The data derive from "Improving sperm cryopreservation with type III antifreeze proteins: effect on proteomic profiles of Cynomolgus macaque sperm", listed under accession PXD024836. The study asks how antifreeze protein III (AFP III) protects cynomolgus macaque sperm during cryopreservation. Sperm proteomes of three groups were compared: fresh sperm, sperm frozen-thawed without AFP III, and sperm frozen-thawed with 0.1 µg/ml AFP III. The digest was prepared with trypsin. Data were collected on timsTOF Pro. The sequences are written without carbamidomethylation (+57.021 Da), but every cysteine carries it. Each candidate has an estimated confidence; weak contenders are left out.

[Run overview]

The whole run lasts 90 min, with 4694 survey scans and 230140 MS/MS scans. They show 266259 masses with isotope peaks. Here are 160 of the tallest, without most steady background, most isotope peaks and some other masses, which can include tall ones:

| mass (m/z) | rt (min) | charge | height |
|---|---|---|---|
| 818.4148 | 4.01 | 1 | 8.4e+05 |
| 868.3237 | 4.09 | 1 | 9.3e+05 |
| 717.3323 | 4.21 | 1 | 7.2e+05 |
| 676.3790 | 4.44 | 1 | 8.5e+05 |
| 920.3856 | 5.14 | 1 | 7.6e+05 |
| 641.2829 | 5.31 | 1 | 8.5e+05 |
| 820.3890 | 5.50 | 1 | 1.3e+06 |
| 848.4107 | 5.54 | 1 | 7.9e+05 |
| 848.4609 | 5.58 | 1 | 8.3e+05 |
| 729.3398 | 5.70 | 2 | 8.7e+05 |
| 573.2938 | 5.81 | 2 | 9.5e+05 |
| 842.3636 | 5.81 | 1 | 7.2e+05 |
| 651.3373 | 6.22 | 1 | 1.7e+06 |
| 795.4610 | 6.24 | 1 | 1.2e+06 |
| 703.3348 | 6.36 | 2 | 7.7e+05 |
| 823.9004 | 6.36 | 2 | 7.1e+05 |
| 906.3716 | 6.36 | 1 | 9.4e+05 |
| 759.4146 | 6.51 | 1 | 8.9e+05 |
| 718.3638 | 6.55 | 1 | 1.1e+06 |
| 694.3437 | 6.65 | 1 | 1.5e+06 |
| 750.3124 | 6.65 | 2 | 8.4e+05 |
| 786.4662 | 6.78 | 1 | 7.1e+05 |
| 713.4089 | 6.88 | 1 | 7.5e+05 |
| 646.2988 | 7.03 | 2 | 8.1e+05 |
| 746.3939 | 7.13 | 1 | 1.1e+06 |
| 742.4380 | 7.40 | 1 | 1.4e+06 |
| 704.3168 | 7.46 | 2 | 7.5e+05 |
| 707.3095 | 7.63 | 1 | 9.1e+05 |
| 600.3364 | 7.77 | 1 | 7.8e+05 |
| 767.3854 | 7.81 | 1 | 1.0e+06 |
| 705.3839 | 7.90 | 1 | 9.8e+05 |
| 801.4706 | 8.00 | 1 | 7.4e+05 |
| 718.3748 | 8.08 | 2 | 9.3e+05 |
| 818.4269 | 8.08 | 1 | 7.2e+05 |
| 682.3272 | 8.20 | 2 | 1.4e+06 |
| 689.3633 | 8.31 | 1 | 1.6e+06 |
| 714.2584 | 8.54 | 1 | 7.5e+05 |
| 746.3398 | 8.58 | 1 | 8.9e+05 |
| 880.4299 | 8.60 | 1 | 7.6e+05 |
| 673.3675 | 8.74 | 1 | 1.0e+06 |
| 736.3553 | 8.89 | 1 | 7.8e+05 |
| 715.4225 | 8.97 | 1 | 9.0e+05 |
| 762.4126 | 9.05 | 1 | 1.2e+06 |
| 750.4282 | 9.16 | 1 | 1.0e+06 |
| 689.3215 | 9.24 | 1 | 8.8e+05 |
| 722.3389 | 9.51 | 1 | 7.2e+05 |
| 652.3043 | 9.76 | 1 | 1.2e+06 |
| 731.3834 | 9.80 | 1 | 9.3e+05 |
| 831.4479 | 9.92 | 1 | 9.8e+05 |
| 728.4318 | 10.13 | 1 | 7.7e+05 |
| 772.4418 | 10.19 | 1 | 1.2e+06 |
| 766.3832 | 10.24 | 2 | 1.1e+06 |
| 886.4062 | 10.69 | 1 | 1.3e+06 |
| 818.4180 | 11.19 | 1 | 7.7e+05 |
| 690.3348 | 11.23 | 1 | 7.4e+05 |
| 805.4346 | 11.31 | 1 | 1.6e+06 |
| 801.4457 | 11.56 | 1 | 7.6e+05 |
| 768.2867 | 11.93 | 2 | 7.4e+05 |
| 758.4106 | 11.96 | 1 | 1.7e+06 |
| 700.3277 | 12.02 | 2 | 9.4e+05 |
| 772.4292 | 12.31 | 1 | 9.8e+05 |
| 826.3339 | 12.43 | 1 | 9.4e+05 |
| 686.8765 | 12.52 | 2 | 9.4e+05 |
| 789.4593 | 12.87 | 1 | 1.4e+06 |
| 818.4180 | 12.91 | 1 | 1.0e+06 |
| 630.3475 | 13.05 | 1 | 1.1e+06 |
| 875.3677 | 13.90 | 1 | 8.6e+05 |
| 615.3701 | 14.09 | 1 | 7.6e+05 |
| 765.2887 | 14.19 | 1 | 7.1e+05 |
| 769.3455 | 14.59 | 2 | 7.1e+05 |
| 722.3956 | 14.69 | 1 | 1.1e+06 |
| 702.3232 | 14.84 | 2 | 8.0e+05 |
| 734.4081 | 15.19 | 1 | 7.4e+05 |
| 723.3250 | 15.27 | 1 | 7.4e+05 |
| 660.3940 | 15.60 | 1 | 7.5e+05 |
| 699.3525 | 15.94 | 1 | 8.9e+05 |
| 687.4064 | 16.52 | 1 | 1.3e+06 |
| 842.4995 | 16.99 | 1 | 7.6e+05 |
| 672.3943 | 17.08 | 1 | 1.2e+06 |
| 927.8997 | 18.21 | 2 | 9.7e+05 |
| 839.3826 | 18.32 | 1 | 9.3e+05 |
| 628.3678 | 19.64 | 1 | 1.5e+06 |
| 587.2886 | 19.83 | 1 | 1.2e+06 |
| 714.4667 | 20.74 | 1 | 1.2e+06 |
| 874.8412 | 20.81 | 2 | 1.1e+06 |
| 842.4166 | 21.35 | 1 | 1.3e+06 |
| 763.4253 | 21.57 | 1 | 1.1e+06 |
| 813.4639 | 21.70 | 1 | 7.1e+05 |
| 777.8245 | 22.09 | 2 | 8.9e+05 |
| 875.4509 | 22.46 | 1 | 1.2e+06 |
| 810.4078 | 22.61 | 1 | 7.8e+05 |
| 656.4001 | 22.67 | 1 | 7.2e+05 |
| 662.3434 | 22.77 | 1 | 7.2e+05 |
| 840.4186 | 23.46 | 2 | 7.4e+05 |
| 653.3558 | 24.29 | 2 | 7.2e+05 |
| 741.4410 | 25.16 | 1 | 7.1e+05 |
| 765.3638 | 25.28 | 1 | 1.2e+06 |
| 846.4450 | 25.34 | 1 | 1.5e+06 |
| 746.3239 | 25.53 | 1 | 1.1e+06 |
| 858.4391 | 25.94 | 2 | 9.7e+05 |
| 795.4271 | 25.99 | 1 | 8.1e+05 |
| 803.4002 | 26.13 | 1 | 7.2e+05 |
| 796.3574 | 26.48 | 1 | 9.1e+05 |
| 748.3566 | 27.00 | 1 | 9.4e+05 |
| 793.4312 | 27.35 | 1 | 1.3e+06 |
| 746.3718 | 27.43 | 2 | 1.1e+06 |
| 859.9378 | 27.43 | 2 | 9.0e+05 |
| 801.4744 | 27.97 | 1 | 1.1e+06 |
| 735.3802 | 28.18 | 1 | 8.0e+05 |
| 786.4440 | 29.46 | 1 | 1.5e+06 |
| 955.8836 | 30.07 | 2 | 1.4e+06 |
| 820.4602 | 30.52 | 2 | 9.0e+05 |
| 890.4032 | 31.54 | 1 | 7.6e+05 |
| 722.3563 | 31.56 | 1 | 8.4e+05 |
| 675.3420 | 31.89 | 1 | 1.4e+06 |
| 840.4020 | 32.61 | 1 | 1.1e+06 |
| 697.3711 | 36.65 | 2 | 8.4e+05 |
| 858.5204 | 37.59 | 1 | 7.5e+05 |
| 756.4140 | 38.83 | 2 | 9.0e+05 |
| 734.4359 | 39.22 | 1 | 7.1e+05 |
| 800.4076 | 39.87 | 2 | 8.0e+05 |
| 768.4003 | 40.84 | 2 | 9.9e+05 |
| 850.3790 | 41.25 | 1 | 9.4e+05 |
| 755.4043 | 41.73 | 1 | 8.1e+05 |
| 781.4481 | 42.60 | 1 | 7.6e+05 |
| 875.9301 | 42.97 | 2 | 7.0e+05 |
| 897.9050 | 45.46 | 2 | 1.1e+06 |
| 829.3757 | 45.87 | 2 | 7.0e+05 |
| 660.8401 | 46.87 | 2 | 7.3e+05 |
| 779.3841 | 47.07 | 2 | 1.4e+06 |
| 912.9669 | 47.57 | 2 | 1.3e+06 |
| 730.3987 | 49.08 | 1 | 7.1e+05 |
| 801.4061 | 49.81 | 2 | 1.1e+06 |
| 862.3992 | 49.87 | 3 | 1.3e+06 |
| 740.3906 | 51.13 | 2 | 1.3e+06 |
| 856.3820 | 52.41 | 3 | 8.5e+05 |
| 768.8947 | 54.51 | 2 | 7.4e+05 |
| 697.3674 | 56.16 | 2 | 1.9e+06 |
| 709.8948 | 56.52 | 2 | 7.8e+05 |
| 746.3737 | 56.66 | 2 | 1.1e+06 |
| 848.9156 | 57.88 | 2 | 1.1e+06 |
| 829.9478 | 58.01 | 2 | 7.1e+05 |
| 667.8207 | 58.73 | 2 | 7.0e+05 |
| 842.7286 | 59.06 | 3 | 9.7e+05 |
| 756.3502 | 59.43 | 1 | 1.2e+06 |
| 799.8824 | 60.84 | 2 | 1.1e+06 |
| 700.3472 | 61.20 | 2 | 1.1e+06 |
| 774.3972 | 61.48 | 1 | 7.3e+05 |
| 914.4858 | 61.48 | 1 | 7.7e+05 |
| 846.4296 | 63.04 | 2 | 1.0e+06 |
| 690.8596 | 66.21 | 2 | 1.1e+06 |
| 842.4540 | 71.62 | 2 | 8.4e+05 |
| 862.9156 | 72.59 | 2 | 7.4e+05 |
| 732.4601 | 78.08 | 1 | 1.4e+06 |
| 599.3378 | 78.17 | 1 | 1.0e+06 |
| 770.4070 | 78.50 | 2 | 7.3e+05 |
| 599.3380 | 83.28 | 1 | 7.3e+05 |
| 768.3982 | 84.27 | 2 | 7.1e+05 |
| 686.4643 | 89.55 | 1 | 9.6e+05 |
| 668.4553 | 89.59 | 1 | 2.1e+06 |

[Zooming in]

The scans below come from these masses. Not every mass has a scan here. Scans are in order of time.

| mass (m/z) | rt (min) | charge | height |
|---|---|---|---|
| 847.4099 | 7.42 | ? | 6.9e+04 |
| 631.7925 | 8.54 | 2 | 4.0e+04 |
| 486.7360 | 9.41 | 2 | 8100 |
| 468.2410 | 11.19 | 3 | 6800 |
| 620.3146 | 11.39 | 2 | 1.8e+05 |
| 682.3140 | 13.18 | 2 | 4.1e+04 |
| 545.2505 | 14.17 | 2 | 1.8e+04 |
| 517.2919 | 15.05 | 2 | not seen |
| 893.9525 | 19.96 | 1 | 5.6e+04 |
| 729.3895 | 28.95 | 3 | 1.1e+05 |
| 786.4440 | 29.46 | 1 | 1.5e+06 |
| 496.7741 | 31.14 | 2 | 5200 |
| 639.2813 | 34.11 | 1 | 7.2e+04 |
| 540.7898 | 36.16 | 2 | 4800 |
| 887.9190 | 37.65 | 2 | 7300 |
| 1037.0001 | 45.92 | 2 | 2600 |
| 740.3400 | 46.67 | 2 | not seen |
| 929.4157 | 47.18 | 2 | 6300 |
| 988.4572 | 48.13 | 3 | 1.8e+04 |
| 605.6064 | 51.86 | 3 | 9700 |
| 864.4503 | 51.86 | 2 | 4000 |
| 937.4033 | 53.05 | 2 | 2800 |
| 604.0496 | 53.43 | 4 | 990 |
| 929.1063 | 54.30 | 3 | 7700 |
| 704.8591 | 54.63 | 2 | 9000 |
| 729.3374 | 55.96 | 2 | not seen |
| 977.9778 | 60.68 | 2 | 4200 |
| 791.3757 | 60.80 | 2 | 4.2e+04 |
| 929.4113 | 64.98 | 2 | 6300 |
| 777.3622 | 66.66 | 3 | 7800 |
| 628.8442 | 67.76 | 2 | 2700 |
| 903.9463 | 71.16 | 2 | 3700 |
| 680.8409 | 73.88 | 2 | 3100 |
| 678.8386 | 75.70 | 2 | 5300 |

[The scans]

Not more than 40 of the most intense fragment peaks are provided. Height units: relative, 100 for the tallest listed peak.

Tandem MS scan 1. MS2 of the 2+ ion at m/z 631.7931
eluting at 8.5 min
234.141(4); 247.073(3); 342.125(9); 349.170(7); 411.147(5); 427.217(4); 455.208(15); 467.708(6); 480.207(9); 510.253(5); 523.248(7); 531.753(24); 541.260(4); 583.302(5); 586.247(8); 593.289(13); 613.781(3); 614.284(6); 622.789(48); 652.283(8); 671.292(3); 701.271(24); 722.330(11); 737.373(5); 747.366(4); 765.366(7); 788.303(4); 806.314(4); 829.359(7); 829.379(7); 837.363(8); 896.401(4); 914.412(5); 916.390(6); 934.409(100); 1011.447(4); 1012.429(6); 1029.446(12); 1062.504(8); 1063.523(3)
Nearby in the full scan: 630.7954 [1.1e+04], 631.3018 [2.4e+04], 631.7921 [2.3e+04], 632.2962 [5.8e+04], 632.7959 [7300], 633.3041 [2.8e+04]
Peak annotations: 234.141 y2 +SK; 349.170 y3 +D; 480.207 y4 +M; 593.289 y5 +L; 722.330 y6 +E; 837.363 y7 +D; 934.409 y8 +P; 467.708 y8²⁺; 1062.504 y9 +K; 531.753 y9²⁺; 541.260 b5; 914.412 b8 +ELM; 1029.446 b9 +D; 916.390 y8-H2O; 523.248 b5-H2O; 652.283 b6-H2O; 765.366 b7-H2O; 896.401 b8-H2O; 1011.447 b9-H2O; 1012.429 b9-NH3; 622.789 p-H2O²⁺; 247.073 internal MD; 342.125 internal PDE; 455.208 internal PDEL; 586.247 internal PDELM; 701.271 internal PDELMD
Likeliest peptide: EAKPDELMDSK
Assignment confidence: 99%

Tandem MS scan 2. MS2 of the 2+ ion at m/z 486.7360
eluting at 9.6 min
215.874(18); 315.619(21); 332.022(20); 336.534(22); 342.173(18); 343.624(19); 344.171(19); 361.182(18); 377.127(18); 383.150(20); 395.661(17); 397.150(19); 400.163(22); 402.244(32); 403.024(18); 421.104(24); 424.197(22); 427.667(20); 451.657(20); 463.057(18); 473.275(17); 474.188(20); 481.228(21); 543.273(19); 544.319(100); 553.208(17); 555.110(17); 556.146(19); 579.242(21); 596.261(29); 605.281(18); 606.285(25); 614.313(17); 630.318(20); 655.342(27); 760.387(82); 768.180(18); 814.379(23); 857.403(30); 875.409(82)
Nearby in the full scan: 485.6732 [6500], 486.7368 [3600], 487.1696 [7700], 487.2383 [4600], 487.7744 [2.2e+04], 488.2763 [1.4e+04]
Peak annotations: 402.244 y3 +INR; 473.275 y4 +A; 544.319 y5 +A; 760.387 y7 +SE; 875.409 y8 +D; 655.342 y6-H2O; 857.403 y8-H2O
Likeliest peptide: PDSEAAINR
Assignment confidence: 99%

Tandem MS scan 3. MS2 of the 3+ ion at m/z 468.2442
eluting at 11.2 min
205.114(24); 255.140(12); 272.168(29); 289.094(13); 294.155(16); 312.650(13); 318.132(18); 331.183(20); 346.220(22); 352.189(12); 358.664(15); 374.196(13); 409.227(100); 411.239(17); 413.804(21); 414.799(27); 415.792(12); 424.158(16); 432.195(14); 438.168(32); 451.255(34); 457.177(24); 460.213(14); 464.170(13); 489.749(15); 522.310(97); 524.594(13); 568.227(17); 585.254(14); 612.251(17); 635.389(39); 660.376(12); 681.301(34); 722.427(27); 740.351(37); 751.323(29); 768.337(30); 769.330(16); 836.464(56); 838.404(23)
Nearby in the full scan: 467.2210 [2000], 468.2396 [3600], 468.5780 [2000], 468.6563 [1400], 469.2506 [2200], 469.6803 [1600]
Peak annotations: 272.168 y2 +PR; 409.227 y3 +H; 205.114 y3²⁺; 522.310 y4 +I; 635.389 y5 +L; 722.427 y6 +S; 836.464 y8 +GG; 294.155 b3 +VGH; 312.650 b6²⁺ +ICG; 681.301 b7 +G; 768.337 b8 +S; 255.140 y2-NH3; 489.749 y9-H2O²⁺
Likeliest peptide: VGHICGGSLIHPR
Assignment confidence: 99%

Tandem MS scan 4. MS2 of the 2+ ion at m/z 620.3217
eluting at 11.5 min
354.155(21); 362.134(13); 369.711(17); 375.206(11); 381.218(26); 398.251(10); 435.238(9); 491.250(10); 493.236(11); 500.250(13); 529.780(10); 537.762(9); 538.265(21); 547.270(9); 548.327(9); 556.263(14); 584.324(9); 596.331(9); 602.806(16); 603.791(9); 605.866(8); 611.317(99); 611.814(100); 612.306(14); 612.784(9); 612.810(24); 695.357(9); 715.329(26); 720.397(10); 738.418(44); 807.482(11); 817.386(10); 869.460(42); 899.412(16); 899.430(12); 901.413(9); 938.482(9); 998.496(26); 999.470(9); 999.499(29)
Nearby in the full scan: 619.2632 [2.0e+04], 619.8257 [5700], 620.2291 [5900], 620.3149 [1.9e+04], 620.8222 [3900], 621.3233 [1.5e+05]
Peak annotations: 381.218 y3 +PHK; 738.418 y6 +TQK; 369.711 y6²⁺; 869.460 y7 +M; 435.238 y7²⁺; 998.496 y8 +E; 547.270 b9²⁺; 720.397 y6-H2O; 354.155 b3-NH3; 938.482 b8-H2O; 538.265 b9-H2O²⁺; 611.317 p-H2O²⁺; 611.814 p-NH3²⁺; 362.134 internal EMT; 999.499 y8 iso1
Likeliest peptide: QLEMTQKPHK
Assignment confidence: 98%

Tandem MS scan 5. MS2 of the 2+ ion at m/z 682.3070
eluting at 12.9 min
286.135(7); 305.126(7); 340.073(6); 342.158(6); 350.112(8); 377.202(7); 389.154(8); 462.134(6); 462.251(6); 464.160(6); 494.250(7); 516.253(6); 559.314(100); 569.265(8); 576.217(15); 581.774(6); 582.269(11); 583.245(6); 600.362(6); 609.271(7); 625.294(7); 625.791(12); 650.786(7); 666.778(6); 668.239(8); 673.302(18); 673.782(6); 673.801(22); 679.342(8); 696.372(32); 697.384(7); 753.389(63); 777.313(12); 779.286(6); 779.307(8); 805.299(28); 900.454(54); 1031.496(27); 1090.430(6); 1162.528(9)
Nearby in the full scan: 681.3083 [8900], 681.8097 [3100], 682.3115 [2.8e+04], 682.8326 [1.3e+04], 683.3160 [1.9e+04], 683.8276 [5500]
Peak annotations: 559.314 y5; 696.372 y6 +H; 753.389 y7 +G; 377.202 y7²⁺; 900.454 y8 +F; 1031.496 y9 +M; 516.253 y9²⁺; 1162.528 y10 +M; 581.774 y10²⁺; 625.294 y11²⁺ +S; 464.160 b4; 668.239 b6 +FG; 805.299 b7 +H; 1090.430 b10 +PST; 679.342 y6-NH3; 305.126 a3; 777.313 a7; 673.302 p-H2O²⁺; 673.801 p-NH3²⁺; 286.135 internal PST
Likeliest peptide: NSMMFGHPSTVR
Assignment confidence: 99%

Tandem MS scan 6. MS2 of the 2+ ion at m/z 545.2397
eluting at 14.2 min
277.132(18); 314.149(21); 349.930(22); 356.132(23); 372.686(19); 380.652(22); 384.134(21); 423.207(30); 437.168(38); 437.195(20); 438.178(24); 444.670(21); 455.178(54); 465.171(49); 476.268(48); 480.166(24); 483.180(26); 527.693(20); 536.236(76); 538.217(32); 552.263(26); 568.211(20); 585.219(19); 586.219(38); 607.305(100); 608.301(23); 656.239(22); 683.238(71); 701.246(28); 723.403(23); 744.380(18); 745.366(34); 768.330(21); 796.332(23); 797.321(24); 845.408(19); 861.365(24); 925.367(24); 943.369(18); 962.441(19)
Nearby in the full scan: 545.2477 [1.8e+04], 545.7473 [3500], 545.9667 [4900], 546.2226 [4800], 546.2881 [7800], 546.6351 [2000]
Peak annotations: 476.268 y4; 607.305 y5 +M; 372.686 y6²⁺ +H; 845.408 y7 +T; 423.207 y7²⁺; 483.180 b4; 701.246 b6 +MS; 943.369 b8 +LE; 465.171 b4-H2O; 683.238 b6-H2O; 796.332 b7-H2O; 925.367 b8-H2O; 536.236 p-H2O²⁺; 356.132 internal HMS
Likeliest peptide: EDTHMSLEK
Assignment confidence: 99%

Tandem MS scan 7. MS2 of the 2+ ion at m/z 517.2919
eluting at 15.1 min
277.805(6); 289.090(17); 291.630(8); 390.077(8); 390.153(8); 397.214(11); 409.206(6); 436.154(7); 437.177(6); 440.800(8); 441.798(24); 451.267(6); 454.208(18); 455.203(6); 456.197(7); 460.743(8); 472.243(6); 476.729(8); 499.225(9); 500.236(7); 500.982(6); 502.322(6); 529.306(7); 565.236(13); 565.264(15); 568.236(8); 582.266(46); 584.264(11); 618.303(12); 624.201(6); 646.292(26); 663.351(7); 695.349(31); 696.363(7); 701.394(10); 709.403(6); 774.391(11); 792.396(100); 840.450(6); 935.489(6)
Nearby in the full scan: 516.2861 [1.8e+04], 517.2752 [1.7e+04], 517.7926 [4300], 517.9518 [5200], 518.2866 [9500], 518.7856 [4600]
Peak annotations: 454.208 y3 +CFK; 582.266 y4 +Q; 695.349 y5 +I; 792.396 y6 +P; 437.177 y3-NH3; 565.236 y4-NH3
Likeliest peptide: LKPIQCFK
Assignment confidence: 95%

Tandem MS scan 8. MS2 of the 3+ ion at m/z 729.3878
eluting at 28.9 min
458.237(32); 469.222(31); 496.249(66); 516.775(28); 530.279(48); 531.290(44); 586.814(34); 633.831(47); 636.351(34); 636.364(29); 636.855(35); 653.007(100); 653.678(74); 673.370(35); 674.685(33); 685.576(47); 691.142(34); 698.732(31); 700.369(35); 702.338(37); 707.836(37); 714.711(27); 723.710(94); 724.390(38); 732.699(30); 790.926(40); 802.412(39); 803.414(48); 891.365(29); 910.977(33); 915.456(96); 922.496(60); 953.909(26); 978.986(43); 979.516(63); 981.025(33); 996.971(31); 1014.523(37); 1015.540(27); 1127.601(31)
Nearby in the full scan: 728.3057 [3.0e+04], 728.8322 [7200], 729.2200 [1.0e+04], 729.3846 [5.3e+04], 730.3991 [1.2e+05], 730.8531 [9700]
Peak annotations: 673.370 y6; 915.456 y8 +NQ; 458.237 y8²⁺; 1014.523 y9 +V; 1127.601 y10 +L; 653.007 y17³⁺; 496.249 b4; 922.496 b8; 530.279 b9²⁺ +H; 586.814 b10²⁺ +L; 636.364 b11²⁺ +V; 723.710 p-NH3³⁺
Likeliest peptide: TKHELEALHLVNQEALNAR
Assignment confidence: 90%

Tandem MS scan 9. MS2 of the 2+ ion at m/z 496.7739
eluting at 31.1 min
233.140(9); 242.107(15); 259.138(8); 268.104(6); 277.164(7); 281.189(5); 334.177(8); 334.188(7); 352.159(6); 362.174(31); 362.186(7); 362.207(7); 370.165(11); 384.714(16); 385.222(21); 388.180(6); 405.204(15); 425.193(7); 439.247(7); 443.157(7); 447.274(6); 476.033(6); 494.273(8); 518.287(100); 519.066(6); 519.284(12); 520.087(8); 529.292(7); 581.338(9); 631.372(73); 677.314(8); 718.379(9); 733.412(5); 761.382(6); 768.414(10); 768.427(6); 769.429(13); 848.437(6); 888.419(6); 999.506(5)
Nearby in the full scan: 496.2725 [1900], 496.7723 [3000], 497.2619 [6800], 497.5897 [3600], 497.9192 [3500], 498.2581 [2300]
Peak annotations: 405.204 y3 +ETR; 518.287 y4 +L; 631.372 y5 +I; 768.427 y6 +H; 384.714 y6²⁺; 362.174 b3 +(pyro)-QIH; 259.138 y2-NH3; 388.180 y3-NH3; 334.188 a3
Likeliest peptide: (pyro)-QIHILETR
Assignment confidence: 99%

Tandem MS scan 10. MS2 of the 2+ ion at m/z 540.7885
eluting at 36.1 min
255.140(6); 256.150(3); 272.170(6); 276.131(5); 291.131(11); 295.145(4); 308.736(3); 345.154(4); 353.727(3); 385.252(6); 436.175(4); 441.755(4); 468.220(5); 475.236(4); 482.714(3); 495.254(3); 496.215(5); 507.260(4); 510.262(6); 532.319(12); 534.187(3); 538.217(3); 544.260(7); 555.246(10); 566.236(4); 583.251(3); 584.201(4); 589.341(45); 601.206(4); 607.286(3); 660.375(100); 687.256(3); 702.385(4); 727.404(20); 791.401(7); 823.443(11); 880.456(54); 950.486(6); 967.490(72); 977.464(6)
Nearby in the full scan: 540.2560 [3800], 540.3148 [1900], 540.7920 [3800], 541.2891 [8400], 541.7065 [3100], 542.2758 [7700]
Peak annotations: 272.170 y2 +PR; 385.252 y3 +I; 532.319 y4 +F; 589.341 y5 +G; 660.375 y6 +A; 823.443 y7 +Y; 880.456 y8 +G; 967.490 y9 +S; 255.140 y2-NH3; 475.236 y9-H2O²⁺; 791.401 b8-H2O; 276.131 internal AGF
Likeliest peptide: ISGYAGFIPR
Assignment confidence: 99%

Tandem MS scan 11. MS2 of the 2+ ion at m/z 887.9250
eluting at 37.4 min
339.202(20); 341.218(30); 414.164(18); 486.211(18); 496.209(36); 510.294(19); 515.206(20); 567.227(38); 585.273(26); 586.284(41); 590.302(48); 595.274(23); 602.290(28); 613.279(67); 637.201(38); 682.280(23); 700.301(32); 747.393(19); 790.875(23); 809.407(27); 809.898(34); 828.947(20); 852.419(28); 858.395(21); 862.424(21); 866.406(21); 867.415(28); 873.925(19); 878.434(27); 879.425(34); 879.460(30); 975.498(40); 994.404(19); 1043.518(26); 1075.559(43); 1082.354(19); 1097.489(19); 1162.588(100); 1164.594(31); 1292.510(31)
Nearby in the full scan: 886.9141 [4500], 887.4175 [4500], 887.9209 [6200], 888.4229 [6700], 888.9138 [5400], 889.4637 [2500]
Peak annotations: 1075.559 y10; 1162.588 y11 +S; 613.279 b6; 700.301 b7 +S; 496.209 b5-H2O; 595.274 b6-H2O; 879.425 p-NH3²⁺
Likeliest peptide: TGPEEVSTLDGVQSDLK
Assignment confidence: 60%
Not ruled out: something else (40%)

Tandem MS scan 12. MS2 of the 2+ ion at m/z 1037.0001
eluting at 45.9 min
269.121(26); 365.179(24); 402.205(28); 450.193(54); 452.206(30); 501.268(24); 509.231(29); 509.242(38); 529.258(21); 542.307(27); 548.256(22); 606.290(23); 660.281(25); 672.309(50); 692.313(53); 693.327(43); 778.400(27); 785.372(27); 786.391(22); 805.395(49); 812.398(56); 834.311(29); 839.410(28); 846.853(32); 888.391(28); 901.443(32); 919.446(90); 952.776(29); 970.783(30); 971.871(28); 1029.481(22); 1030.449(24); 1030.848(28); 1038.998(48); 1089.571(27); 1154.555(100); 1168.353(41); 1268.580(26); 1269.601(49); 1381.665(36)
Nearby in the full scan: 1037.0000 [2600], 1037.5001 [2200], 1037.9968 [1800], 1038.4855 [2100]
Peak annotations: 509.242 y4; 672.309 y5 +Y; 785.372 y6 +I; 529.258 y9²⁺ +SNA; 1154.555 y10 +P; 1268.580 y11 +N; 1381.665 y12 +L; 812.398 y14²⁺ +IE; 450.193 b4; 692.313 b6 +IE; 805.395 b7 +L; 919.446 b8 +N; 839.410 y7-NH3; 901.443 b8-H2O
Likeliest peptide: YSQAIELNPSNAIYYGNR
Assignment confidence: 90%

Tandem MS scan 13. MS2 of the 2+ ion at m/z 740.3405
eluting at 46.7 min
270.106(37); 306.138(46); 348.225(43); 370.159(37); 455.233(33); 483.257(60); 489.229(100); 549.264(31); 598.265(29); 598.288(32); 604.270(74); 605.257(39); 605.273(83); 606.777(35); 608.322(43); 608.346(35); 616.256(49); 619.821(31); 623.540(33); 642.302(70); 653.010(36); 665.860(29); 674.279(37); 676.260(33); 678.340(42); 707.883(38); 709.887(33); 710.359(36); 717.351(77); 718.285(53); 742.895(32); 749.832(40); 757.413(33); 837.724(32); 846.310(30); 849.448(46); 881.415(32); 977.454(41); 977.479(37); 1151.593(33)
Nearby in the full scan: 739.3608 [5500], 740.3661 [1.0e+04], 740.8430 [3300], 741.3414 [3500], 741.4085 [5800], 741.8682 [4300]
Peak annotations: 370.159 y3 +YTS; 604.270 y5 +PH; 717.351 y6 +I; 977.479 y8 +PY
Likeliest peptide: ELMEPYIPHYTS
Assignment confidence: 70%
Not ruled out: something else (30%)

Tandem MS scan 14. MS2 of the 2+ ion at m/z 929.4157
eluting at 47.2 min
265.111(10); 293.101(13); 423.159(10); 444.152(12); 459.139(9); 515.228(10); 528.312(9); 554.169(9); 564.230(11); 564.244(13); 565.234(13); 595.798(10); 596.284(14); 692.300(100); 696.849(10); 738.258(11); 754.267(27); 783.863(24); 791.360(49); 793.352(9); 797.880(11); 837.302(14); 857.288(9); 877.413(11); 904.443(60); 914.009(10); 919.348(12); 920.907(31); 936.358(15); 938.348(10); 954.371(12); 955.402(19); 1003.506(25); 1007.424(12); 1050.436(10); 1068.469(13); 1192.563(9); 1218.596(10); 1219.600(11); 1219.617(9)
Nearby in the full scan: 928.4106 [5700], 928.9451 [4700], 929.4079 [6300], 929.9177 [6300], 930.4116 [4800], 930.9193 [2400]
Peak annotations: 564.244 y4; 692.300 y5 +Q; 791.360 y6 +V; 904.443 y7 +L; 1003.506 y8 +V; 1218.596 y10 +NT; 754.267 b6; 954.371 b8 +TV; 837.302 b7-H2O; 936.358 b8-H2O; 1050.436 b9-NH3; 265.111 a2; 920.907 p-NH3²⁺; 1219.600 y10 iso1
Likeliest peptide: YEESMNTVLVQEMER
Assignment confidence: 99%

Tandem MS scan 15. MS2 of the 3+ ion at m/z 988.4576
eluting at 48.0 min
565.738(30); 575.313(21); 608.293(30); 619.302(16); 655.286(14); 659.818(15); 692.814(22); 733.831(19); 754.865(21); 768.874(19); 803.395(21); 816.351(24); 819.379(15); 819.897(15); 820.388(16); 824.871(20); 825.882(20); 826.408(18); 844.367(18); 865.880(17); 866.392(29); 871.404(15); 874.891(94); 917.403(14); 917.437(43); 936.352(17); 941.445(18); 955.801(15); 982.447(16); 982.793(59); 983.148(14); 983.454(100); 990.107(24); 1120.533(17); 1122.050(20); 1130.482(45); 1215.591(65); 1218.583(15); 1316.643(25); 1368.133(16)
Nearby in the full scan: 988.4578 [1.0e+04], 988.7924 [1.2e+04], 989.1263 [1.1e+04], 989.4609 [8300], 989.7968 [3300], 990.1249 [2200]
Peak annotations: 1215.591 y11; 608.293 y11²⁺; 1316.643 y12 +T; 819.379 y15²⁺ +GTY; 917.437 y17²⁺ +PV; 1120.533 y21²⁺; 1130.482 b10; 565.738 b10²⁺; 874.891 b16²⁺; 655.286 b12-NH3²⁺; 733.831 b14-H2O²⁺; 865.880 b16-H2O²⁺; 866.392 b16-NH3²⁺; 955.801 p-H3PO4³⁺; 982.447 p-H2O³⁺; 982.793 p-NH3³⁺; 619.302 internal PVGTYT
Likeliest peptide: TQGQKT(ph)PPPDPVGTYTPECALALNEAK
Assignment confidence: 35%
Not ruled out: T(ph)QGQKTPPPDPVGTYTPECALALNEAK (20%); something else (45%)

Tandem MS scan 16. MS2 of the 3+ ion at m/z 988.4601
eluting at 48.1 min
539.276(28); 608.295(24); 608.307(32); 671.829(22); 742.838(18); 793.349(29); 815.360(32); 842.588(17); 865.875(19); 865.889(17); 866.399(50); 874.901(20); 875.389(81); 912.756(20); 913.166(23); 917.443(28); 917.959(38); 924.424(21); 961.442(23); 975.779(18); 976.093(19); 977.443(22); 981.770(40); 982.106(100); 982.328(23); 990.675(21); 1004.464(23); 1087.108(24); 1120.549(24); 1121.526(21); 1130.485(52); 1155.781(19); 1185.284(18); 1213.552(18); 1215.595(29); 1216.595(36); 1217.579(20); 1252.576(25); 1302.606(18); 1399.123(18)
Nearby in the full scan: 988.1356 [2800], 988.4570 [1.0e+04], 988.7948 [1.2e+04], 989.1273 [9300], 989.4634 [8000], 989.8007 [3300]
Peak annotations: 1215.595 y11; 608.307 y11²⁺; 917.443 y17²⁺; 1120.549 y21²⁺; 1130.485 b10; 742.838 b14²⁺; 874.901 b16²⁺ +YT; 815.360 b15-H2O²⁺; 865.889 b16-H2O²⁺; 866.399 b16-NH3²⁺; 1216.595 y11 iso1
Likeliest peptide: TQGQKT(ph)PPPDPVGTYTPECALALNEAK
Assignment confidence: 20%
Not ruled out: T(ph)QGQKTPPPDPVGTYTPECALALNEAK (10%); something else (70%)

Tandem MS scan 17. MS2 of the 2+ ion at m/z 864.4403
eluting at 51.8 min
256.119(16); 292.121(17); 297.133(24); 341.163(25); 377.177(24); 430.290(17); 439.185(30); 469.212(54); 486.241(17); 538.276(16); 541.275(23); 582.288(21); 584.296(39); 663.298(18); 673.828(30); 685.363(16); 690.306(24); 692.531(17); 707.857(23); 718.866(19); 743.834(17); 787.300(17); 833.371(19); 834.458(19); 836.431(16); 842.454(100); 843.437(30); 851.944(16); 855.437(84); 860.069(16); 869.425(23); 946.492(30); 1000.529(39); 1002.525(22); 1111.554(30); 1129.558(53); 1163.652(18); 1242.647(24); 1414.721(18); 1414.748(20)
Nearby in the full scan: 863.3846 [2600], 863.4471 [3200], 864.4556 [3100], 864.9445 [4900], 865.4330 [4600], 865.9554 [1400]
Peak annotations: 842.454 y7; 1000.529 y9 +GT; 1129.558 y10 +E; 1242.647 y11 +I; 486.241 b3 +QWK(carb); 1111.554 y10-H2O; 297.133 b2-H2O; 469.212 b3-NH3; 855.437 p-H2O²⁺
Likeliest peptide: QWK(carb)IEGTPLEDIQK
Assignment confidence: 40%
Not ruled out: something else (60%)

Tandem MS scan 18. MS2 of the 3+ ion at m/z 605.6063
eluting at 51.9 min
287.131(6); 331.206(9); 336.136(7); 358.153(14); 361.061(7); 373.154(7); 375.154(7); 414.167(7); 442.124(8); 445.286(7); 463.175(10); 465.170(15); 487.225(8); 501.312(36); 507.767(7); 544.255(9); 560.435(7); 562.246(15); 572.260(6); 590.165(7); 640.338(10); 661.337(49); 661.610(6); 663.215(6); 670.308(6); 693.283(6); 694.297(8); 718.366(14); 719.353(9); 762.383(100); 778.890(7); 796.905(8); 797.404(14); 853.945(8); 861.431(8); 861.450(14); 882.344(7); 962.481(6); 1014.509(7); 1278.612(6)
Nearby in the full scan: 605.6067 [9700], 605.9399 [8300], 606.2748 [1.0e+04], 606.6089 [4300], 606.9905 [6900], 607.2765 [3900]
Peak annotations: 331.206 y3 +GVR; 501.312 y5 +GI; 661.337 y6 +C; 762.383 y7 +T; 861.450 y8 +V; 358.153 b3 +EVE; 562.246 b5 +FG; 693.283 b6 +M; 336.136 internal FGM
Likeliest peptide: EVEFGMCTVTCGIGVR
Assignment confidence: 90%

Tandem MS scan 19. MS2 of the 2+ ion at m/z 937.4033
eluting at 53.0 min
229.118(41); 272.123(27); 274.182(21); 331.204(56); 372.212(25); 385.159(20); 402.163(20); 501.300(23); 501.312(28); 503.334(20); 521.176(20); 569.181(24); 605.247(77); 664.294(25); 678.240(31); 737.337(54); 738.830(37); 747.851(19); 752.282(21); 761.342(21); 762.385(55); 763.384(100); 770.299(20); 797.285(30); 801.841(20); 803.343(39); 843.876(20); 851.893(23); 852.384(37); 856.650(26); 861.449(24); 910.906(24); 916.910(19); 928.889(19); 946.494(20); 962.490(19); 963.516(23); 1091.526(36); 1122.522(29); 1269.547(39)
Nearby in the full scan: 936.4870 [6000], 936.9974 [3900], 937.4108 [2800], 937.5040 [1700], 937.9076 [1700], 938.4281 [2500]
Against scan 18, this peptide measures about 58.99 Da heavier. Recurring here: that scan's y3, y5, y7 and y8. Moved by the same mass: scan 18's b6 to 752.282.
Peak annotations: 274.182 y2 +VR; 331.204 y3 +G; 501.312 y5 +GI; 762.385 y7 +TC; 861.449 y8 +V; 962.490 y9 +T; 1122.522 y10 +C; 1269.547 y11 +M(ox); 737.337 y13²⁺ +FG; 801.841 y14²⁺ +E; 272.123 b2 +(carb)-EV; 605.247 b5 +EFG; 752.282 b6 +M(ox); 928.889 p-NH3²⁺
Likeliest peptide: (carb)-EVEFGM(ox)CTVTCGIGVR
Assignment confidence: 85%
Not ruled out: something else (15%)

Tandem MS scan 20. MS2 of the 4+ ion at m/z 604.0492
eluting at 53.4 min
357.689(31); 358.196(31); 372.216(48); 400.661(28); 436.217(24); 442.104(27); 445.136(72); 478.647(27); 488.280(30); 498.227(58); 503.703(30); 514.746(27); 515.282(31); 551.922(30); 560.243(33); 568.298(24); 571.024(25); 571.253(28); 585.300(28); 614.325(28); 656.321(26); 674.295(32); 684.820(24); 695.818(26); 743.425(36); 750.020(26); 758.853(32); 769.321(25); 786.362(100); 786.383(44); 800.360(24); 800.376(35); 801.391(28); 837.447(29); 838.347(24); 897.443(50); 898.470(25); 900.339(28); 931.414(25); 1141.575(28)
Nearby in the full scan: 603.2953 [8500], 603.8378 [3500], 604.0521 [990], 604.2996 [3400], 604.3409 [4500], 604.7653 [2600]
Peak annotations: 614.325 y5; 800.376 y7 +GE; 931.414 y8 +M; 786.383 b6; 1141.575 b9 +IIE; 571.253 y10-H2O²⁺
Likeliest peptide: LMCRPQIIELLDMGETTHQK
Assignment confidence: 90%

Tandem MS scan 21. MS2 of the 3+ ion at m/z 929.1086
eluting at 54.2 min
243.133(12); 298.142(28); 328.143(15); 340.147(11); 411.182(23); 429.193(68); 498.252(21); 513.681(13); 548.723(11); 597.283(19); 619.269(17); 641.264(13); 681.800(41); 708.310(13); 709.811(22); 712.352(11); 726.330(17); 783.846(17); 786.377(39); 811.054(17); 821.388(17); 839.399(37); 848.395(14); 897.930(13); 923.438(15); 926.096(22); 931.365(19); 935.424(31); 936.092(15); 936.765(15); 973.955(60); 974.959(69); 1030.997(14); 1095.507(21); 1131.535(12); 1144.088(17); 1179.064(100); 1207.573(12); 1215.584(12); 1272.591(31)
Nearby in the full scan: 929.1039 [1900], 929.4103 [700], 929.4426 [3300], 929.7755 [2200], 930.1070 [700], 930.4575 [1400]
Peak annotations: 973.955 y18²⁺; 1179.064 y22²⁺; 848.395 y24³⁺ +DA; 243.133 b2 +EI; 429.193 b4 +DA; 597.283 b6 +PA; 726.330 b7 +E; 839.399 b8 +L; 340.147 b3-H2O; 411.182 b4-H2O; 708.310 b7-H2O; 821.388 b8-H2O; 1207.573 b12-H2O; 923.438 p-NH3³⁺; 498.252 internal PAELS; 619.269 internal PTTMTS
Likeliest peptide: EIDAPAELSPTTMTSPISPHFTGTER
Assignment confidence: 60%
Not ruled out: something else (40%)

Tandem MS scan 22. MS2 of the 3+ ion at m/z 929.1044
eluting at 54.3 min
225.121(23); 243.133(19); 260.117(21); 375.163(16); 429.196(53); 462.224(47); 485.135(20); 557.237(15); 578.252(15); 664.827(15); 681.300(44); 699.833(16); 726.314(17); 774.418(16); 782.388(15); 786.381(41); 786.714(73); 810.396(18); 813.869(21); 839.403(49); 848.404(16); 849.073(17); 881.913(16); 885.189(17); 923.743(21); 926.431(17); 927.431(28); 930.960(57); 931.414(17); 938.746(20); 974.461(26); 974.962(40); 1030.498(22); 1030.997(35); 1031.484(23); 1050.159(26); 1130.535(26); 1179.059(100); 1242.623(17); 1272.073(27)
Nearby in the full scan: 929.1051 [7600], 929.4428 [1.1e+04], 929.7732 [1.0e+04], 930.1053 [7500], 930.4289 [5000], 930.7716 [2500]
Peak annotations: 462.224 y4; 1031.484 y9; 664.827 y12²⁺ +SPI; 881.913 y16²⁺; 1030.498 y19²⁺ +LSP; 1130.535 y21²⁺ +AE; 1179.059 y22²⁺ +P; 1272.073 y24²⁺ +DA; 243.133 b2 +EI; 429.196 b4 +DA; 726.314 b7 +PAE; 839.403 b8 +L; 926.431 b9 +S; 927.431 y8-NH3; 225.121 b2-H2O; 1030.997 y19²⁺ iso1
Likeliest peptide: EIDAPAELSPTTMTSPISPHFTGTER
Assignment confidence: 90%

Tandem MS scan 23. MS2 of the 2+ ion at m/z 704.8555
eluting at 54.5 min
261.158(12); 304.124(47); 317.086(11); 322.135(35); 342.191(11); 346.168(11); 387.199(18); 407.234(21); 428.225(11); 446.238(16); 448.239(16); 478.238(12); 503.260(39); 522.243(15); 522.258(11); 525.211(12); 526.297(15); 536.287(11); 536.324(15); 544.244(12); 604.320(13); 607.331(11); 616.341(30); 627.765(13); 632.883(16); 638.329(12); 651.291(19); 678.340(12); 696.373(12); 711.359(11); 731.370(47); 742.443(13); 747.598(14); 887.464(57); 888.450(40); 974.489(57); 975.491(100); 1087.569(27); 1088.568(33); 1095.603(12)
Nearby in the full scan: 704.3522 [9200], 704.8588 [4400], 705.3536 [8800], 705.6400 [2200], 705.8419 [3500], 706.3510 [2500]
Peak annotations: 446.238 y4; 503.260 y5 +G; 616.341 y6 +L; 731.370 y7 +D; 887.464 y9 +GV; 974.489 y10 +S; 1087.569 y11 +L; 322.135 b3 +SSF; 522.258 b5 +LS; 678.340 b7 +GV; 304.124 b3-H2O; 888.450 b9-H2O; 261.158 internal FL; 1088.568 y11 iso1
Likeliest peptide: SSFLSGVDLGPMAK
Assignment confidence: 99%

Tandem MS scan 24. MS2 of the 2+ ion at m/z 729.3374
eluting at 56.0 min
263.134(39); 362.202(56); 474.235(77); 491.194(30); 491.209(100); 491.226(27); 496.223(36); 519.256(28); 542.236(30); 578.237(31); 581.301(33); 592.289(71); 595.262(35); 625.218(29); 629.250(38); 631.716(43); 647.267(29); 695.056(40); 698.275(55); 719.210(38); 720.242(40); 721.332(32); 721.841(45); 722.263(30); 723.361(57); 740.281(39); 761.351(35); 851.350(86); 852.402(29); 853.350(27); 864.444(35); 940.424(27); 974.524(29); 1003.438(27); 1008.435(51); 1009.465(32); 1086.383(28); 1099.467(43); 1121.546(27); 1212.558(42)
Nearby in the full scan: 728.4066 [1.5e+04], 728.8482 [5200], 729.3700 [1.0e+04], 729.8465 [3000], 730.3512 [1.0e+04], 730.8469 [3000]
Peak annotations: 519.256 y4; 263.134 b2 +YV; 362.202 b3 +V; 723.361 b6 +PTY; 852.402 b7 +E; 1099.467 b9 +SC; 1212.558 b10 +L
Likeliest peptide: YVVPTYESCLLN
Assignment confidence: 90%

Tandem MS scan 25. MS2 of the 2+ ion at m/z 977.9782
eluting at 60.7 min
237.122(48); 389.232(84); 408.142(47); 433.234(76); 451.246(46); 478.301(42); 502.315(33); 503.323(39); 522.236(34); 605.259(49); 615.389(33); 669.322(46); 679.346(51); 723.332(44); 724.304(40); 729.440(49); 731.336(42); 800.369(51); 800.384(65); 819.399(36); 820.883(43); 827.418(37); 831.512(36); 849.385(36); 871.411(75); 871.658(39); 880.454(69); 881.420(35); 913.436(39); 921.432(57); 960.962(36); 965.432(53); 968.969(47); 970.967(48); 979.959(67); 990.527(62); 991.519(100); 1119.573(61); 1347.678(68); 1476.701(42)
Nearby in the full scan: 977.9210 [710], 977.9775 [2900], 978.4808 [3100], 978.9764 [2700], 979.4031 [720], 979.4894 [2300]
Peak annotations: 389.232 y3 +EIK; 502.315 y4 +L; 615.389 y5 +I; 729.440 y6 +N; 990.527 y8 +CT; 1119.573 y9 +E; 1347.678 y11 +DL; 1476.701 y12 +E; 921.432 y15²⁺ +TTY; 965.432 b8; 968.969 p-H2O²⁺
Likeliest peptide: LTTYEDLECTNILEIK
Assignment confidence: 99%

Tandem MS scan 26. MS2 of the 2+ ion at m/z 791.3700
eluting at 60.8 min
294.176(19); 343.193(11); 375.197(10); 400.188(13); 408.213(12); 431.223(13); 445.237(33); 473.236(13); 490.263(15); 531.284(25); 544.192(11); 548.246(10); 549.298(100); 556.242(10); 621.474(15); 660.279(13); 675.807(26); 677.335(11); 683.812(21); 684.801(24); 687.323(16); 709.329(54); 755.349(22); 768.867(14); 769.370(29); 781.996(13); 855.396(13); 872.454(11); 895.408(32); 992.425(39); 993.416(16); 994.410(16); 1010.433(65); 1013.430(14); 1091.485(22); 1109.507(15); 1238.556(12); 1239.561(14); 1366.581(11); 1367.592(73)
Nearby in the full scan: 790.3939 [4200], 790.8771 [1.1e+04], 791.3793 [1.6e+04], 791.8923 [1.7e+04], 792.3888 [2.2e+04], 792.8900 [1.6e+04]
Peak annotations: no ion series assigned
Likeliest peptide: unknown

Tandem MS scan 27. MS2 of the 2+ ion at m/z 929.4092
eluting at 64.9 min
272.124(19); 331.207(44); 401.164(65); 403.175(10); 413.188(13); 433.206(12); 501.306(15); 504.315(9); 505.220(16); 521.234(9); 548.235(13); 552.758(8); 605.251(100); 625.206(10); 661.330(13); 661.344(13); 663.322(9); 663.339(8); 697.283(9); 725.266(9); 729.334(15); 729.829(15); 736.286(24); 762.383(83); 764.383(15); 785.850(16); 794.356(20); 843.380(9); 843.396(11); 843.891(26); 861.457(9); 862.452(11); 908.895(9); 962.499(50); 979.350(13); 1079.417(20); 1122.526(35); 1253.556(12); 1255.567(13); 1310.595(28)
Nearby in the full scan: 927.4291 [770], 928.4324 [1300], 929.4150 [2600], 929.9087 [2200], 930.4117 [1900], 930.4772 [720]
Relative to scan 19, this peptide measures about 15.99 Da lighter. The peaks in common include that scan's b2, b5, y3, y5, y7, y8, y9 and y10. Moved by the same mass, divided by the ion's charge: that scan's b6 to 736.286, y11 to 1253.556, y13²⁺ to 729.334.
Peak annotations: 331.207 y3 +GVR; 501.306 y5 +GI; 661.344 y6 +C; 762.383 y7 +T; 861.457 y8 +V; 962.499 y9 +T; 1122.526 y10 +C; 1253.556 y11 +M; 1310.595 y12 +G; 729.334 y13²⁺ +F; 843.396 y15²⁺ +VE; 272.124 b2 +(carb)-EV; 401.164 b3 +E; 548.235 b4 +F; 605.251 b5 +G; 736.286 b6 +M; 552.758 y10-H2O²⁺; 979.350 b8-H2O; 433.206 internal VEFG; 729.829 y13²⁺ iso1
Likeliest peptide: (carb)-EVEFGMCTVTCGIGVR
Assignment confidence: 90%

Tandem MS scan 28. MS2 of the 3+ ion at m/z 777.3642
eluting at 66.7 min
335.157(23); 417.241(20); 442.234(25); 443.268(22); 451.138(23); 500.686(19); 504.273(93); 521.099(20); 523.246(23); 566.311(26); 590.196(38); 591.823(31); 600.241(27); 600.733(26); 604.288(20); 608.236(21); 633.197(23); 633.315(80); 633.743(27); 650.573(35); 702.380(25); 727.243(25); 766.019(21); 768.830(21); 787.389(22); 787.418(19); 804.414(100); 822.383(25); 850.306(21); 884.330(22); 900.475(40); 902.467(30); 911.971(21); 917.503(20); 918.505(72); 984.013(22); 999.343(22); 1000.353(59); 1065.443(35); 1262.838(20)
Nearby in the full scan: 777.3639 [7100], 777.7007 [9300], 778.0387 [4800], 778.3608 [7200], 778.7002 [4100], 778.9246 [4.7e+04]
Peak annotations: 417.241 y3 +ELR; 504.273 y4 +S; 633.315 y5 +E; 804.414 y6 +K(carb); 917.503 y7 +L; 566.311 y9²⁺ +TL; 884.330 b7; 999.343 b8 +D; 787.389 y6-NH3; 900.475 y7-NH3; 590.196 b5-NH3
Likeliest peptide: FANCNYNDISTLLK(carb)ESELR
Assignment confidence: 40%
Not ruled out: something else (60%)

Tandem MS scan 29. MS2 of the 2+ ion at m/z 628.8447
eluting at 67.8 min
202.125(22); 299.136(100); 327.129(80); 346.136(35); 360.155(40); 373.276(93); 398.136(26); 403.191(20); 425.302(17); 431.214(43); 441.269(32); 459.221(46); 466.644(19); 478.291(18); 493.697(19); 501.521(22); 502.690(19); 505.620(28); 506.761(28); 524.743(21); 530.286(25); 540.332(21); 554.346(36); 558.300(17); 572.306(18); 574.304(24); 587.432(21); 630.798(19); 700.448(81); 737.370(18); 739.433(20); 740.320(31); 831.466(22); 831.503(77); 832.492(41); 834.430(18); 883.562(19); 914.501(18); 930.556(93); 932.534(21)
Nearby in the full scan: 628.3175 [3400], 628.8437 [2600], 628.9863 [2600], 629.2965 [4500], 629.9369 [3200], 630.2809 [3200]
Peak annotations: 373.276 y3 +LIK; 700.448 y6 +DLV; 930.556 y8 +VM; 327.129 b2 +YY; 299.136 a2; 346.136 internal VMD; 360.155 internal MDL; 459.221 internal VMDL
Likeliest peptide: YYVMDLVLIK
Assignment confidence: 75%
Not ruled out: something else (25%)

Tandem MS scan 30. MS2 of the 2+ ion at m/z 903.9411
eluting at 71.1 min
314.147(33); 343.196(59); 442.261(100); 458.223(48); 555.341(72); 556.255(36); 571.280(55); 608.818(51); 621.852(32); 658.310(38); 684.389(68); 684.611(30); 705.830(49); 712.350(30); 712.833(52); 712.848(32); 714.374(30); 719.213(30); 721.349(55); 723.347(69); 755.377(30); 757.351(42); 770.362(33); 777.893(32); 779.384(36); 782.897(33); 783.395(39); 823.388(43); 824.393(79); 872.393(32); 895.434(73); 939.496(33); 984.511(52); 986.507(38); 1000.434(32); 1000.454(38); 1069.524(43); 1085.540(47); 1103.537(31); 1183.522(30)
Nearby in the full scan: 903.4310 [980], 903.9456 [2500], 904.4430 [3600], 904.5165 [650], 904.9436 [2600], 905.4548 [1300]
Peak annotations: 823.388 y7; 343.196 b3 +LTQ; 442.261 b4 +V; 555.341 b5 +I; 684.389 b6 +E; 984.511 b8 +NW; 1085.540 b9 +T; 895.434 p-NH3²⁺
Likeliest peptide: LTQVIENWTNQNLSF
Assignment confidence: 85%
Not ruled out: something else (15%)

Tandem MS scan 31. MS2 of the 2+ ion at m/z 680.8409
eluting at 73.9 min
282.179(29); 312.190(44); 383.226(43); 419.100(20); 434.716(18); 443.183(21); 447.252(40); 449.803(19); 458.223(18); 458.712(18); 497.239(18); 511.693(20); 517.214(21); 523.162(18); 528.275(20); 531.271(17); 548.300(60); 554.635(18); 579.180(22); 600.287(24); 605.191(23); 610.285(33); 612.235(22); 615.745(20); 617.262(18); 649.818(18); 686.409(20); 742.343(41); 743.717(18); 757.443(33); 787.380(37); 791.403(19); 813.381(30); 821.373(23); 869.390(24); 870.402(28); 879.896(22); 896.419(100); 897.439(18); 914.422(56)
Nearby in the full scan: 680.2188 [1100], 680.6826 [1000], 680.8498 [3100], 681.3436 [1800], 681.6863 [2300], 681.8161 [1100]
Peak annotations: 447.252 y4; 548.300 y5 +T; 742.343 b6; 813.381 b7 +A; 914.422 b8 +T; 612.235 b5-NH3; 896.419 b8-H2O; 282.179 internal PLA; 312.190 internal TPL; 383.226 internal LATP; 443.183 internal QAQD
Likeliest peptide: WQAQDLATPLAF
Assignment confidence: 70%
Not ruled out: something else (30%)

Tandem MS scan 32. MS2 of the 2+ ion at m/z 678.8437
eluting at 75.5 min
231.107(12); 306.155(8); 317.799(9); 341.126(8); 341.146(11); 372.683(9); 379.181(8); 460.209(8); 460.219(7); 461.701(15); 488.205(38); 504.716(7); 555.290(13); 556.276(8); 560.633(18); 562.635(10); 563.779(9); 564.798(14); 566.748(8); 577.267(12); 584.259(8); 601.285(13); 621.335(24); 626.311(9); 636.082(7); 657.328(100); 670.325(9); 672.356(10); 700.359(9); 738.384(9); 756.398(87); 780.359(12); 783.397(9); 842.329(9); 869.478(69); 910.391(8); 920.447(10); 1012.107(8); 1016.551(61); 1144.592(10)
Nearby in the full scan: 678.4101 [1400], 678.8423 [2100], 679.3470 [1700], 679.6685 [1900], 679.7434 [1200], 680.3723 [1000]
Peak annotations: 556.276 y4; 657.328 y5 +T; 756.398 y6 +V; 869.478 y7 +L; 1016.551 y8 +F; 1144.592 y9 +Q; 621.335 y10²⁺ +P; 341.146 b3 +DPQ; 488.205 b4 +F; 601.285 b5 +L; 700.359 b6 +V; 738.384 y6-H2O; 584.259 b5-NH3; 783.397 b7-H2O; 670.325 p-NH3²⁺
Likeliest peptide: DPQFLVTFFSR
Assignment confidence: 99%

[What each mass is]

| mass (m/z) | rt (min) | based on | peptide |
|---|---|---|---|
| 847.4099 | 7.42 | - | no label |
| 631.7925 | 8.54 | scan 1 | EAKPDELMDSK |
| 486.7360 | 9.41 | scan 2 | PDSEAAINR |
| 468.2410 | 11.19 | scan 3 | VGHICGGSLIHPR |
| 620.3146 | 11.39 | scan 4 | QLEMTQKPHK |
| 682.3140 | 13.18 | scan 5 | NSMMFGHPSTVR |
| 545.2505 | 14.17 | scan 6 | EDTHMSLEK |
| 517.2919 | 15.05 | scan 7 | LKPIQCFK |
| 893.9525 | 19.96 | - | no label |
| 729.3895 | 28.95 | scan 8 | TKHELEALHLVNQEALNAR |
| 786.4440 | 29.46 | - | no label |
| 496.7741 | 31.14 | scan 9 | (pyro)-QIHILETR |
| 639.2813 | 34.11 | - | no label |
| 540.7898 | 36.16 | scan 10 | ISGYAGFIPR |
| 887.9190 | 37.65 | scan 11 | TGPEEVSTLDGVQSDLK (uncertain) |
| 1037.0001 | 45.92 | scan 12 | YSQAIELNPSNAIYYGNR |
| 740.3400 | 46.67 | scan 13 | ELMEPYIPHYTS (uncertain) |
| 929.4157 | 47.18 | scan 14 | YEESMNTVLVQEMER |
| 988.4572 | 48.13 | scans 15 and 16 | TQGQKT(ph)PPPDPVGTYTPECALALNEAK (only a guess) |
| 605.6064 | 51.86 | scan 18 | EVEFGMCTVTCGIGVR |
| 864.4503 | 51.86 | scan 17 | QWK(carb)IEGTPLEDIQK (only a guess) |
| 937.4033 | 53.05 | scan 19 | (carb)-EVEFGM(ox)CTVTCGIGVR |
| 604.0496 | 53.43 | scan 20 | LMCRPQIIELLDMGETTHQK |
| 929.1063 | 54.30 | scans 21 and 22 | EIDAPAELSPTTMTSPISPHFTGTER |
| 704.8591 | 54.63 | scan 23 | SSFLSGVDLGPMAK |
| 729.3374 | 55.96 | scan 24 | YVVPTYESCLLN |
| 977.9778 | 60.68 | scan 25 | LTTYEDLECTNILEIK |
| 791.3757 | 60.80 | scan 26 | no label |
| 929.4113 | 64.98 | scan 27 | (carb)-EVEFGMCTVTCGIGVR |
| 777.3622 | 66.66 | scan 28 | FANCNYNDISTLLK(carb)ESELR (only a guess) |
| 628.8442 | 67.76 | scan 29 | YYVMDLVLIK (uncertain) |
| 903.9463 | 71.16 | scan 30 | LTQVIENWTNQNLSF |
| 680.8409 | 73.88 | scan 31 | WQAQDLATPLAF (uncertain) |
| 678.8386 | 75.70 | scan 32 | DPQFLVTFFSR |